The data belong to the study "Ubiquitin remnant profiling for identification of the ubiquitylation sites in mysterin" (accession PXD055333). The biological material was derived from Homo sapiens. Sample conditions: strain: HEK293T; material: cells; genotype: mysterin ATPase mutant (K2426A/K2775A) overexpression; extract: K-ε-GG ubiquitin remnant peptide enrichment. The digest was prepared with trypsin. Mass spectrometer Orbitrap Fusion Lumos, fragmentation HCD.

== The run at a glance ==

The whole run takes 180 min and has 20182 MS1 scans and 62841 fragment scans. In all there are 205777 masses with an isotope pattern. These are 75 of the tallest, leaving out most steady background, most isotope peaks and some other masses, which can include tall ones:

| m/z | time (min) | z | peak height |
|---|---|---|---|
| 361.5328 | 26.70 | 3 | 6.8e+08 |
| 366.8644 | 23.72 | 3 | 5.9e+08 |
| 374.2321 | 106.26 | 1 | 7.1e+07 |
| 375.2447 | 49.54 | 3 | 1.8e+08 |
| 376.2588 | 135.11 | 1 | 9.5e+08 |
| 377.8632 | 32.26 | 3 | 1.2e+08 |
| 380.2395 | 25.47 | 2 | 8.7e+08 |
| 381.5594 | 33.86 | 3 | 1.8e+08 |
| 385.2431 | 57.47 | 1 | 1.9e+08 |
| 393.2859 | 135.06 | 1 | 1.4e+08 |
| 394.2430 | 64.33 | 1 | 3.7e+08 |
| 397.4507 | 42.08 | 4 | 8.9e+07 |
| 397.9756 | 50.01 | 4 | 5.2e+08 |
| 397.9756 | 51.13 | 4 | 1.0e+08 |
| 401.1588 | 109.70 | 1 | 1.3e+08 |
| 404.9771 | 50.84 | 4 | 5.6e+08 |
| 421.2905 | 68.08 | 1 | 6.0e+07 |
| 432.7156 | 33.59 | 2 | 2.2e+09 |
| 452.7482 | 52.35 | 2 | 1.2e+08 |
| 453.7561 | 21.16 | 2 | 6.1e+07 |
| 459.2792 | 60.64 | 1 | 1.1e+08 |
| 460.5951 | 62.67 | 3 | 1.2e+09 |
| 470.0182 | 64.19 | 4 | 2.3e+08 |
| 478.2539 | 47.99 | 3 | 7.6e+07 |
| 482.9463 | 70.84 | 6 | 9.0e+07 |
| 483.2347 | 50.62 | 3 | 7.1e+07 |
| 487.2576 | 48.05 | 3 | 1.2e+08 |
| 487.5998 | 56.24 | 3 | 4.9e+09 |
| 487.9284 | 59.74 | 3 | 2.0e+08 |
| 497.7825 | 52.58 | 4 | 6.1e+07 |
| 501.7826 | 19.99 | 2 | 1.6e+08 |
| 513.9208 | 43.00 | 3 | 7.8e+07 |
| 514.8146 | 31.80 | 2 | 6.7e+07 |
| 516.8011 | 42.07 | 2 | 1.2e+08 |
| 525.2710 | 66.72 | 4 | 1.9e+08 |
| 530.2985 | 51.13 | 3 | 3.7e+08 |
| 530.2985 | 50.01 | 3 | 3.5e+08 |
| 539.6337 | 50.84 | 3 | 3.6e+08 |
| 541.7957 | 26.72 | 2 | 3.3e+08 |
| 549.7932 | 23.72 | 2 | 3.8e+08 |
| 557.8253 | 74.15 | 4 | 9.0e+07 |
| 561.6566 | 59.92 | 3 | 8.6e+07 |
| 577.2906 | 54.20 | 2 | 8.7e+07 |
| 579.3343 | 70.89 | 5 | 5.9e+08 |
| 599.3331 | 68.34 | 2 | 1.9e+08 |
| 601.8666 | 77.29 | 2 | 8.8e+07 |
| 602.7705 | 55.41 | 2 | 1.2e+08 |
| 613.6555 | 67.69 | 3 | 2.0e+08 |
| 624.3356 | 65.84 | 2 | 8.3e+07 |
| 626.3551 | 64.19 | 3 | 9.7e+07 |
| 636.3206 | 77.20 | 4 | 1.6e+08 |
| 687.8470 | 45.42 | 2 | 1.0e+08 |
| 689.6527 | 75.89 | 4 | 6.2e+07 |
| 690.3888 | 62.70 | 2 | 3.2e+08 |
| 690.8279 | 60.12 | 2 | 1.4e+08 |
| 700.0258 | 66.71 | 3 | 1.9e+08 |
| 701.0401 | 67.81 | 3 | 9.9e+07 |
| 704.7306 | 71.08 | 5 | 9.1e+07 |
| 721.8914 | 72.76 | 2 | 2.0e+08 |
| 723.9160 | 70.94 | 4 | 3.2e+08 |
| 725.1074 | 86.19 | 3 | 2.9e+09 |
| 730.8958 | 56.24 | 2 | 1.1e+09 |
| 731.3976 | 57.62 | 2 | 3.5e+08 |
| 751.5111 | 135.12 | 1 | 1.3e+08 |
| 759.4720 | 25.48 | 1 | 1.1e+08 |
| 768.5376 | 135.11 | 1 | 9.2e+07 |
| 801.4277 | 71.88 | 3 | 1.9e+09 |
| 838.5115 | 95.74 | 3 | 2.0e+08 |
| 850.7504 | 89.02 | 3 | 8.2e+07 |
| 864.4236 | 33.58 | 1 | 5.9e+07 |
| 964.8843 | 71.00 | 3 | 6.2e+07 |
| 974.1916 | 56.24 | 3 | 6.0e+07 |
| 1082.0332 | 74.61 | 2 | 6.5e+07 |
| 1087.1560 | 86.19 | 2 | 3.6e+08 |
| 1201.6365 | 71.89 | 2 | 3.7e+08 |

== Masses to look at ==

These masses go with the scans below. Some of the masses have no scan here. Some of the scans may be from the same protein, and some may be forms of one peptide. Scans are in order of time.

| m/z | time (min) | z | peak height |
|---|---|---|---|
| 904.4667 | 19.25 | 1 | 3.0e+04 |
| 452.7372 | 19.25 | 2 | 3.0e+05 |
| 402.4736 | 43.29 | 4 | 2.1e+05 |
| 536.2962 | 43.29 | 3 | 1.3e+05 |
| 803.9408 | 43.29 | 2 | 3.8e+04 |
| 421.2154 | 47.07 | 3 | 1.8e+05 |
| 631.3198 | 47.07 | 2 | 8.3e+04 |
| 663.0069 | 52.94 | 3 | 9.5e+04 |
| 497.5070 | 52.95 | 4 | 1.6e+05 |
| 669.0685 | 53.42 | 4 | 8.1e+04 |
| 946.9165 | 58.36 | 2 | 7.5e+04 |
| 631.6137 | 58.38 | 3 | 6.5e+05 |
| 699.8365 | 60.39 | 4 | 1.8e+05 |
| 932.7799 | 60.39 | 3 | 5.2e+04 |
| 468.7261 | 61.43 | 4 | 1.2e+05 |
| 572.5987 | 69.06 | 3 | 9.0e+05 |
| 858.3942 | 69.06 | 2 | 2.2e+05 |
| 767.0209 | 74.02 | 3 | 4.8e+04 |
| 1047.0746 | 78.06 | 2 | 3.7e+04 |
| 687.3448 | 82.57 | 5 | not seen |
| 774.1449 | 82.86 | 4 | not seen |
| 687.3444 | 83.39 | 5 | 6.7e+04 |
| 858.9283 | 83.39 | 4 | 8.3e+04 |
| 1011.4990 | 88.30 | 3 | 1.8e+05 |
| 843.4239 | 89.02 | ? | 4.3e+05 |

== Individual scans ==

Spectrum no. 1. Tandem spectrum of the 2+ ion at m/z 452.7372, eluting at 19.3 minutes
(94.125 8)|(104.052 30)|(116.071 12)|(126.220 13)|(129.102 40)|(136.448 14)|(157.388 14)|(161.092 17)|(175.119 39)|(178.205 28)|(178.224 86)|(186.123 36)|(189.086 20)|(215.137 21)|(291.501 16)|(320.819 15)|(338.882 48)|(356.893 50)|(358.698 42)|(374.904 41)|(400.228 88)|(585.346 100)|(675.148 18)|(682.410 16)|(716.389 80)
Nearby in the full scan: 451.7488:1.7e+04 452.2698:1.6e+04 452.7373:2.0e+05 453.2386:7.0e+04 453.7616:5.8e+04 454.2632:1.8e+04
Peak annotations:
  104.05 immonium M
  161.09 a2
  175.12 y1
  186.12 internal-GK
  189.09 b2
  358.70 y6(2+)
  400.23 y3
  585.35 y5
  716.39 y6
Sequence: STMGKPQR
P(correct): 95%
Source protein: Large ribosomal subunit protein uL1 (RPL10A, P62906)

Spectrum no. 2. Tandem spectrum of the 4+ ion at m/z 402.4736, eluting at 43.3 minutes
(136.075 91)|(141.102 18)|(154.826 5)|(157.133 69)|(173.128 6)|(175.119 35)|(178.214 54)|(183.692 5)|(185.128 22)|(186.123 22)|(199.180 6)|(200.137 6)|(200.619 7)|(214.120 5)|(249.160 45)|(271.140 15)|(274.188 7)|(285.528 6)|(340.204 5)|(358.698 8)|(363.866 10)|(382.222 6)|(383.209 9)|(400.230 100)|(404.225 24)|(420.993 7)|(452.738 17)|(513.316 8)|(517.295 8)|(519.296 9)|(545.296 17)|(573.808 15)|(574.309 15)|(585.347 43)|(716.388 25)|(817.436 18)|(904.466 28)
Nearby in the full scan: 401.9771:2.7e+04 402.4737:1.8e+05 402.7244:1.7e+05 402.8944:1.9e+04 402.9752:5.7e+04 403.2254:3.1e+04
Relative to scan 1, the neutral mass is about 702.41 Da heavier. Recurring here: that scan's y1, y3, y5, y6 and y6(2+).
Peak annotations:
  136.08 immonium Y
  157.13 a2
  175.12 y1
  185.13 b2
  186.12 internal-GK
  200.62 y3(2+)
  358.70 y6(2+)
  382.22 y3-H2O
  383.21 y3-NH3
  400.23 y3
  452.74 y8(2+)
  519.30 internal-YIK(gg)
  573.81 y9(2+)
  574.31 y9(2+)+i
  585.35 y5
  716.39 y6
  817.44 y7
  904.47 y8
Sequence: ALYIK(gg)STMGKPQR
P(correct): 99%
Source protein: Large ribosomal subunit protein uL1 (RPL10A, P62906)

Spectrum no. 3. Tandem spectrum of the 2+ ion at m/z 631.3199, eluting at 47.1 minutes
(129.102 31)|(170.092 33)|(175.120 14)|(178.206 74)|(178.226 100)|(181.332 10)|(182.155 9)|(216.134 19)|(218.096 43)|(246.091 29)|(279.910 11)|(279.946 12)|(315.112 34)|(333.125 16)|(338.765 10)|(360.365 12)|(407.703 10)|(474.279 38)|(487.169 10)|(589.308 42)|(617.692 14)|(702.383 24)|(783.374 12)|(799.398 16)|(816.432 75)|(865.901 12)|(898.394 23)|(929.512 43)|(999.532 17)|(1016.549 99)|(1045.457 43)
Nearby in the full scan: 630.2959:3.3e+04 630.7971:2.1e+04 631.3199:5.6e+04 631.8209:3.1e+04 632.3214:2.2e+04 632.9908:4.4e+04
Peak annotations:
  175.12 y1
  218.10 a2
  246.09 b2
  315.11 b3-H2O
  333.13 b3
  474.28 y3
  589.31 y4
  702.38 y5
  799.40 y6-NH3
  816.43 y6
  929.51 y7
  999.53 y8-NH3
  1016.55 y8
Sequence: NMSLNIDGK(gg)R
P(correct): 99%
Source protein: GTP-binding protein Di-Ras1 (DIRAS1, O95057)

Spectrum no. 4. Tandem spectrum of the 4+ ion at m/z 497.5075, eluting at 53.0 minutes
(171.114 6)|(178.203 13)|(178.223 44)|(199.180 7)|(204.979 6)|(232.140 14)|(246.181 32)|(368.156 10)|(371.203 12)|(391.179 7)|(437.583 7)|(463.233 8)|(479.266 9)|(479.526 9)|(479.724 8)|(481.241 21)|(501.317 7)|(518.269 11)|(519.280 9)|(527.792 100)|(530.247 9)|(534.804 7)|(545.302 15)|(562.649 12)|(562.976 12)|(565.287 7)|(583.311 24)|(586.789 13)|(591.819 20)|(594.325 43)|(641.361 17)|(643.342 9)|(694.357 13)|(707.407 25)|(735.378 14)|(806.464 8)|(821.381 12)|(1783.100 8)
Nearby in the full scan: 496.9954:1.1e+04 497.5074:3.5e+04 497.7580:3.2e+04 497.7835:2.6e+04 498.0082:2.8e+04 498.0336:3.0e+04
Peak annotations:
  371.20 b3
  479.72 y8(2+)
  518.27 b4
  530.25 y9(2+)
  586.79 y10(2+)
  643.34 y6-CH4SO
  735.38 y13(2+)
  821.38 y7
Sequence: AGK(gg)FPSLLTHNENM(ox)VAK
P(correct): 90%
Source protein: Large ribosomal subunit protein uL1 (RPL10A, P62906)

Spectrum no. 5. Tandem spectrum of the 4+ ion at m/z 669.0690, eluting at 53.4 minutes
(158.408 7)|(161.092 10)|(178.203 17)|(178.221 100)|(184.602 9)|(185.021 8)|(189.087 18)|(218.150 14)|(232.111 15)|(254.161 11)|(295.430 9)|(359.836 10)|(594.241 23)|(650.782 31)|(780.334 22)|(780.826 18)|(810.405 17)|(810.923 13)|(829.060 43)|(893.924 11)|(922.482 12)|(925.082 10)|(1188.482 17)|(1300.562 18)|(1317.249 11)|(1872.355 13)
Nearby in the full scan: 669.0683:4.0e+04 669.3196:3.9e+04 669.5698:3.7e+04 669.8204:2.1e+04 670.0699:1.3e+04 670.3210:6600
Peak annotations:
  161.09 a2
  189.09 b2
  218.15 y2
  594.24 y10(2+)
  650.78 y11(2+)
  780.33 y13(2+)
  829.06 y20(3+)
  1300.56 y11
Sequence: STPRPK(gg)FSVC(cam)VLGDQQHC(cam)DEAK
P(correct): 60%
Also possible: other, 40%
Source protein: Large ribosomal subunit protein uL1 (RPL10A, P62906), if the peptide is right

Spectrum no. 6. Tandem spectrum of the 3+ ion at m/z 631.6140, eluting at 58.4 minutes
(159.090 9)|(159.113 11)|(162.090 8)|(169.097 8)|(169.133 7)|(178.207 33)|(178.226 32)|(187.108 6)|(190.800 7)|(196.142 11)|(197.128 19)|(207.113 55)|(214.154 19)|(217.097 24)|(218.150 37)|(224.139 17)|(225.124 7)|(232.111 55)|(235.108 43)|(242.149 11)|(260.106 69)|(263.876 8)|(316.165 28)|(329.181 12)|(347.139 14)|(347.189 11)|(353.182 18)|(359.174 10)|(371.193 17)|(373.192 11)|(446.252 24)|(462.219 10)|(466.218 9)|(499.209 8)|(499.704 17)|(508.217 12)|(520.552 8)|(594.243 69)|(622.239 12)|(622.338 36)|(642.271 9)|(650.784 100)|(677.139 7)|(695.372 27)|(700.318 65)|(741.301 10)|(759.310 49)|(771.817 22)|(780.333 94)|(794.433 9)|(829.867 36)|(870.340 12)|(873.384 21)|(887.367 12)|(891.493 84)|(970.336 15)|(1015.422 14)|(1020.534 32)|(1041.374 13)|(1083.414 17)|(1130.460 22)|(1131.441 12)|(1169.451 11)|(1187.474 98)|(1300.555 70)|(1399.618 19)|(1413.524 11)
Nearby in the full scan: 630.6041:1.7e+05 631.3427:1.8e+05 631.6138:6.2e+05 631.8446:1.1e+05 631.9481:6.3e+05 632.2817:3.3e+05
Peak annotations:
  159.11 internal-SV-CO
  169.10 internal-SV-H2O
  187.11 internal-SV
  207.11 a2
  217.10 b2-H2O
  218.15 y2
  232.11 internal-VC(cam)-CO
  235.11 b2
  260.11 internal-VC(cam)
  316.17 b3-H2O
  329.18 y3-H2O
  347.14 internal-SVC(cam)
  347.19 y3
  359.17 internal-VC(cam)V
  373.19 internal-C(cam)VL
  462.22 y4
  499.21 y8-H2O(2+)
  499.70 y8-NH3(2+)
  508.22 y8(2+)
  594.24 y10(2+)
  642.27 y11-NH3(2+)
  650.78 y11(2+)
  700.32 y12(2+)
  741.30 y6-H2O
  759.31 y6
  771.82 y13-NH3(2+)
  780.33 y13(2+)
  829.87 y14(2+)
  870.34 y7-NH3
  873.38 y15(2+)
  887.37 y7
  1015.42 y8
  1130.46 y9
  1187.47 y10
  1300.56 y11
  1399.62 y12
Sequence: FSVC(cam)VLGDQQHC(cam)DEAK
P(correct): 99%
Source protein: Large ribosomal subunit protein uL1 (RPL10A, P62906)

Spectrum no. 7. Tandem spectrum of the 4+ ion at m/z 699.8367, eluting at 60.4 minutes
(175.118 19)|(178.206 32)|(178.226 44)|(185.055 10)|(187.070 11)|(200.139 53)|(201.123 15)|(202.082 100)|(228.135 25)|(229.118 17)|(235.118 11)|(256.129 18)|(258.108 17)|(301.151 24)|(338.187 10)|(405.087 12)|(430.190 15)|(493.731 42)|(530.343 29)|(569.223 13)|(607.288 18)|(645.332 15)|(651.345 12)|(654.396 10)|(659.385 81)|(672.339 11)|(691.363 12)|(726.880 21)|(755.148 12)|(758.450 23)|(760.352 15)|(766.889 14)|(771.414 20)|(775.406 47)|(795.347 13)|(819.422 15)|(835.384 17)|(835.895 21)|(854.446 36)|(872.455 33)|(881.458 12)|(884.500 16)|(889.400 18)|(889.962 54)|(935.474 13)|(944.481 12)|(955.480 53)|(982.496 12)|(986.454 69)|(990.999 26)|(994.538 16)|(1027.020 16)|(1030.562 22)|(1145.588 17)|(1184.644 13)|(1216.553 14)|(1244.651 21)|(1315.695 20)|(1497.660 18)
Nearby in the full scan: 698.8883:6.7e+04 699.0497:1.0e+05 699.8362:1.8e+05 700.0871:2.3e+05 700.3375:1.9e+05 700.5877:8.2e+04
Peak annotations:
  175.12 y1
  185.06 b2-NH3
  187.07 internal-AD
  201.12 internal-TV
  202.08 b2
  229.12 internal-VE
  235.12 internal-PH
  256.13 internal-ASP
  258.11 internal-ADA
  301.15 b3
  430.19 b4
  530.34 y3
  659.39 y4
  726.88 y12(2+)
  758.45 y5
  766.89 y13-NH3(2+)
  775.41 y13(2+)
  854.45 y15(2+)
  889.96 y16(2+)
  955.48 y17(2+)
  982.50 y18-NH3(2+)
  991.00 y18(2+)
  1030.56 y8
  1145.59 y9
  1244.65 y10
  1315.70 y11
Sequence: SNVEEADAAMAASPHAVDGNTVELK(gg)R
P(correct): 99%
Source protein: Heterogeneous nuclear ribonucleoprotein A0 (HNRNPA0, Q13151)

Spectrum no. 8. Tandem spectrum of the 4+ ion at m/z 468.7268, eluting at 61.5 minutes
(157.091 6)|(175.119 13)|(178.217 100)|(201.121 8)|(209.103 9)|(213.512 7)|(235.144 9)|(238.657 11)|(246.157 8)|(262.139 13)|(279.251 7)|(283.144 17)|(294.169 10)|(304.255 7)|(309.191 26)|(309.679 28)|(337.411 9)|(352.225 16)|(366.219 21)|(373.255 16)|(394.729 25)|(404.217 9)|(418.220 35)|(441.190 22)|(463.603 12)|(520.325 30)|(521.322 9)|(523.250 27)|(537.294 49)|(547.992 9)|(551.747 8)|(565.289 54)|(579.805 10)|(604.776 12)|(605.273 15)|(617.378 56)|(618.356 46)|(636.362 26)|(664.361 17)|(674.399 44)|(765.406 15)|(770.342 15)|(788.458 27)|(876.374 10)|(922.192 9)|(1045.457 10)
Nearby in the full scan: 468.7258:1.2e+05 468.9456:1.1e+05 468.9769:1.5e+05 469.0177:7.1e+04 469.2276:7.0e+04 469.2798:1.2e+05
Peak annotations:
  262.14 y2
  283.14 b5(2+)
  404.22 y4
  418.22 b4
  441.19 y8-NH3(2+)
  537.29 a5
  565.29 b5
  604.78 y10(2+)
  605.27 y10(2+)+i
  636.36 a6
  664.36 b6
  770.34 y7
  1045.46 y9
Sequence: RGFGFVYFQNHDAADK
P(correct): 90%
Source protein: Heterogeneous nuclear ribonucleoprotein A0 (HNRNPA0, Q13151)

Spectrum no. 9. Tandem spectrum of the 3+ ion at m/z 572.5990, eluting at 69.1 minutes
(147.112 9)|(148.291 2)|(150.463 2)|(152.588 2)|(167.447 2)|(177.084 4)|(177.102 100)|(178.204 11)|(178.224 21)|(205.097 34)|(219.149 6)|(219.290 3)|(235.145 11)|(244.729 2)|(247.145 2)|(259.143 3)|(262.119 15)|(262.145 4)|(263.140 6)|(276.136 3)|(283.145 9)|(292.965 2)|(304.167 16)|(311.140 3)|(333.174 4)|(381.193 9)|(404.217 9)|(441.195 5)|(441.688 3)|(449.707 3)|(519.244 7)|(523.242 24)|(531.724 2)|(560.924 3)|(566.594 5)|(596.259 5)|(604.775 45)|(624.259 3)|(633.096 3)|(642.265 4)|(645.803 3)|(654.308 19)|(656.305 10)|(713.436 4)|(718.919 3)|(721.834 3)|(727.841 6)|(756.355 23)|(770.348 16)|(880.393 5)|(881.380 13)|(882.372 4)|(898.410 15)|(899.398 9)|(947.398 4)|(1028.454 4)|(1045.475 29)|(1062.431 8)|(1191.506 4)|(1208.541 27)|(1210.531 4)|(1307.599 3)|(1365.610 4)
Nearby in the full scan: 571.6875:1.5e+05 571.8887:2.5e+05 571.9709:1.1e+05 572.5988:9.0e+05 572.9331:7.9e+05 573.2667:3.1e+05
Compared with scan 8, this peptide measures about 156.10 Da lighter. The peaks in common include that scan's y2, y4, y7, y9 and y10(2+). Shifted by that mass: that scan's b4 to 262.12 (b3 here).
Peak annotations:
  147.11 y1
  177.10 a2
  205.10 b2
  219.15 internal-FV-CO
  235.15 internal-VY-CO
  247.15 internal-FV
  262.12 b3
  262.15 y2
  263.14 internal-VY
  276.14 internal-FQ
  283.15 internal-YF-CO
  304.17 internal-GFV
  311.14 internal-YF
  404.22 y4
  441.20 y8-NH3(2+)
  449.71 y8(2+)
  519.24 y5
  523.24 y9(2+)
  566.59 precursor-H2O(3+)
  596.26 y10-NH3(2+)
  604.78 y10(2+)
  654.31 y11(2+)
  656.31 y6
  756.36 y13(2+)
  770.35 y7
  880.39 y8-H2O
  881.38 y8-NH3
  898.41 y8
  1028.45 y9-NH3
  1045.48 y9
  1191.51 y10-NH3
  1208.54 y10
  1307.60 y11
  1365.61 b12-H2O
Sequence: GFGFVYFQNHDAADK
P(correct): 99%
Source protein: Heterogeneous nuclear ribonucleoprotein A0 (HNRNPA0, Q13151)

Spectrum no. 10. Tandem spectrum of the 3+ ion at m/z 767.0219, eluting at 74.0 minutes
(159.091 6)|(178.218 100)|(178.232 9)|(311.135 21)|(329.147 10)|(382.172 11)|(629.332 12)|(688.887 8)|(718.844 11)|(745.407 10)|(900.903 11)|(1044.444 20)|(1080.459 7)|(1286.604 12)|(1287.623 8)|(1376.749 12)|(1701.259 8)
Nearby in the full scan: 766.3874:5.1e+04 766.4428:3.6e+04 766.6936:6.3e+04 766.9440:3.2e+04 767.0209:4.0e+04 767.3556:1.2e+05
Peak annotations:
  159.09 immonium W
  311.14 b3-H2O
  329.15 b3
  382.17 b4-H2O
  900.90 y14(2+)
  1044.44 y9
  1286.60 y10
Sequence: EAQAVAQEWK(gg)C(cam)AFMETSAK
P(correct): 60%
Also possible: other, 40%
Source protein: GTP-binding protein Di-Ras1 (DIRAS1, O95057), if the peptide is right

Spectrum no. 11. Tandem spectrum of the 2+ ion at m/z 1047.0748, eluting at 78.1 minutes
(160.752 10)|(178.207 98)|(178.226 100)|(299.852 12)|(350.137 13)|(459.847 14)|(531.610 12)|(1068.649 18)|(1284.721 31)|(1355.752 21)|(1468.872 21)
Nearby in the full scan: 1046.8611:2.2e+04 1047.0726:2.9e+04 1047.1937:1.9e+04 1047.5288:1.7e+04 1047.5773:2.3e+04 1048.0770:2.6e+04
Peak annotations:
  350.14 internal-YDA
  1068.65 y8
  1284.72 y10
  1355.75 y11
  1468.87 y12
Sequence: KYDAFLASESLIK(gg)QIPR
P(correct): 90%
Source protein: Large ribosomal subunit protein uL1 (RPL10A, P62906)

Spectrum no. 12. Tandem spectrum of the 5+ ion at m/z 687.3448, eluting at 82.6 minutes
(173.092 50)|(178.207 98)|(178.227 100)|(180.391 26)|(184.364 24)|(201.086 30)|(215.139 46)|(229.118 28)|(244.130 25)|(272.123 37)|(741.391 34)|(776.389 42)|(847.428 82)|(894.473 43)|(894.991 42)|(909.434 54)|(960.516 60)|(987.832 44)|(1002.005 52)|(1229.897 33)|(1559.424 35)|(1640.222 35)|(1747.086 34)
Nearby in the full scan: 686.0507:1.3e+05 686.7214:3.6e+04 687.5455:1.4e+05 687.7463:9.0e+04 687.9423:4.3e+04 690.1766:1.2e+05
Peak annotations:
  244.13 a3
  272.12 b3
  776.39 y6
  847.43 y7
  894.47 y16(2+)
  960.52 y8
  987.83 y26(3+)
Sequence: GDVAEGDLIEHFSQFGTVEKAEIIADK(gg)QSGK
P(correct): 55%
Also possible: other, 45%
Source protein: Heterogeneous nuclear ribonucleoprotein A0 (HNRNPA0, Q13151), if the peptide is right

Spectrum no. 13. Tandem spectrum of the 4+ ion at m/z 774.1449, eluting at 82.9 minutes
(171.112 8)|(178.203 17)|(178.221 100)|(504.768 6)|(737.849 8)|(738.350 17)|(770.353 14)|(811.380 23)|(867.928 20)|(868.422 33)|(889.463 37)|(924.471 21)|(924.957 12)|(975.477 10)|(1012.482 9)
Peak annotations:
  171.11 b2
  504.77 y9-H2O(2+)
  737.85 y13(2+)
  811.38 y14(2+)
  867.93 y15(2+)
  868.42 y15(2+)+i
  889.46 y8
  924.47 y16(2+)
  924.96 b15-NH3(2+)
  975.48 b16-NH3(2+)
Sequence: GILTTEK(gg)QNFLLFDMTTHPVTNTTEK
P(correct): 60%
Also possible: other, 40%
Source protein: Golgi phosphoprotein 3-like (GOLPH3L, Q9H4A5), if the peptide is right

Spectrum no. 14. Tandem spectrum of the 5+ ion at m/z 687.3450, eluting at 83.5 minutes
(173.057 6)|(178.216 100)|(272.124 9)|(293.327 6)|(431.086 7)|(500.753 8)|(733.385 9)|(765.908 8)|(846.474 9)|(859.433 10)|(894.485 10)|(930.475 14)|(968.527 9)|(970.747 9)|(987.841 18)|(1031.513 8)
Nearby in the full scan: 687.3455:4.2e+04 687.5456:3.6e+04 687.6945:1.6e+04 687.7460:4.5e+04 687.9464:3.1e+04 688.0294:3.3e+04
Peak annotations:
  173.06 b2
  272.12 b3
  733.39 y7
  765.91 y13(2+)
  846.47 y8
  894.49 y16(2+)
  930.48 y24(3+)
  987.84 y26(3+)
Sequence: GDVAEGDLIEHFSQFGTVEK(gg)AEIIADKQSGK
P(correct): 90%
Source protein: Heterogeneous nuclear ribonucleoprotein A0 (HNRNPA0, Q13151)

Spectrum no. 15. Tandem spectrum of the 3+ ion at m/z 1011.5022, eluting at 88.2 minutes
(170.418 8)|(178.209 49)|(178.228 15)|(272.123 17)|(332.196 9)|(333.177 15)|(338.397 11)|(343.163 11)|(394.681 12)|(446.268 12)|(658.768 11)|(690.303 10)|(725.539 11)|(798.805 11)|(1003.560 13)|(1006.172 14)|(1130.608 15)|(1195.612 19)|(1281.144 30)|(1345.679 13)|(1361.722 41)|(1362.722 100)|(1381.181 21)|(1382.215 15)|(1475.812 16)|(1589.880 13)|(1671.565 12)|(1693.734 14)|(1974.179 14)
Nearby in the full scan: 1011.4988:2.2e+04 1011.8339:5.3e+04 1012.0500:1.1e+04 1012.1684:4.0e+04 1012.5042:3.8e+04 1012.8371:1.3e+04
Relative to scan 14, this peptide measures about 400.20 Da lighter. Recurring here: that scan's b3. Moved by the same mass: that scan's y7 to 333.18 (y3 here), y8 to 446.27 (y4 here).
Peak annotations:
  272.12 b3
  333.18 y3
  343.16 b4
  446.27 y4
  1130.61 y9
  1281.14 y22(2+)
  1345.68 y23(2+)
  1381.18 y24(2+)
Sequence: GDVAEGDLIEHFSQFGTVEK(gg)AEIIADK
P(correct): 60%
Also possible: other, 40%
Source protein: Heterogeneous nuclear ribonucleoprotein A0 (HNRNPA0, Q13151), if the peptide is right

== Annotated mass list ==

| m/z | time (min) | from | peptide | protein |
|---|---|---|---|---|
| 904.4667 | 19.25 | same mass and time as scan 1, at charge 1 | STMGKPQR | RPL10A |
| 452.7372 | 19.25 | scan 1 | STMGKPQR | RPL10A |
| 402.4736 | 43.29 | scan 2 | ALYIK(gg)STMGKPQR | RPL10A |
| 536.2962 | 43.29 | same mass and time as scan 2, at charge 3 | ALYIK(gg)STMGKPQR | RPL10A |
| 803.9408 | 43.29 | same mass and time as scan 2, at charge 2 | ALYIK(gg)STMGKPQR | RPL10A |
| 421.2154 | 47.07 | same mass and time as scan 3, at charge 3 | NMSLNIDGK(gg)R | DIRAS1 |
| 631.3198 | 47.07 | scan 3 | NMSLNIDGK(gg)R | DIRAS1 |
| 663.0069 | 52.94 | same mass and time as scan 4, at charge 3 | AGK(gg)FPSLLTHNENM(ox)VAK | RPL10A |
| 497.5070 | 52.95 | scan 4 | AGK(gg)FPSLLTHNENM(ox)VAK | RPL10A |
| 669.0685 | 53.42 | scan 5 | STPRPK(gg)FSVC(cam)VLGDQQHC(cam)DEAK (uncertain) | RPL10A, if the peptide is right |
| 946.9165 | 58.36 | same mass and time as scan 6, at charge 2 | FSVC(cam)VLGDQQHC(cam)DEAK | RPL10A |
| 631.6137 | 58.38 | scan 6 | FSVC(cam)VLGDQQHC(cam)DEAK | RPL10A |
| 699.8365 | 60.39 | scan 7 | SNVEEADAAMAASPHAVDGNTVELK(gg)R | HNRNPA0 |
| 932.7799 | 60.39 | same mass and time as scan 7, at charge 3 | SNVEEADAAMAASPHAVDGNTVELK(gg)R | HNRNPA0 |
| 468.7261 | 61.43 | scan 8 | RGFGFVYFQNHDAADK | HNRNPA0 |
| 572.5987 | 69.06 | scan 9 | GFGFVYFQNHDAADK | HNRNPA0 |
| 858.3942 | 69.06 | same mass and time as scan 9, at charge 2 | GFGFVYFQNHDAADK | HNRNPA0 |
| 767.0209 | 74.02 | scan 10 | EAQAVAQEWK(gg)C(cam)AFMETSAK (uncertain) | DIRAS1, if the peptide is right |
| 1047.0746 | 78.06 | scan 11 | KYDAFLASESLIK(gg)QIPR | RPL10A |
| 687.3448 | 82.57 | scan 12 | GDVAEGDLIEHFSQFGTVEKAEIIADK(gg)QSGK (uncertain) | HNRNPA0, if the peptide is right |
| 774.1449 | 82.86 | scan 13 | GILTTEK(gg)QNFLLFDMTTHPVTNTTEK (uncertain) | GOLPH3L, if the peptide is right |
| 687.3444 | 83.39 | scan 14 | GDVAEGDLIEHFSQFGTVEK(gg)AEIIADKQSGK | HNRNPA0 |
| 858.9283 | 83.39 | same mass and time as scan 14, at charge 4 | GDVAEGDLIEHFSQFGTVEK(gg)AEIIADKQSGK | HNRNPA0 |
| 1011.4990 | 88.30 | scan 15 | GDVAEGDLIEHFSQFGTVEK(gg)AEIIADK (uncertain) | HNRNPA0, if the peptide is right |
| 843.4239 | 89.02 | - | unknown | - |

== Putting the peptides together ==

- Scans 1, 2, 4, 6 and 11: 5 peptides of Large ribosomal subunit protein uL1 (RPL10A, P62906). These scans cover residues 63-78, 106-122, 131-147 and 203-215 of its 217 residues. Scan 5 may belong here too.
- Scans 7, 8, 9 and 14: 4 peptides of Heterogeneous nuclear ribonucleoprotein A0 (HNRNPA0, Q13151). These scans cover residues 56-81, 107-137 and 139-154 of its 305 residues. Scans 12 and 15 may belong here too.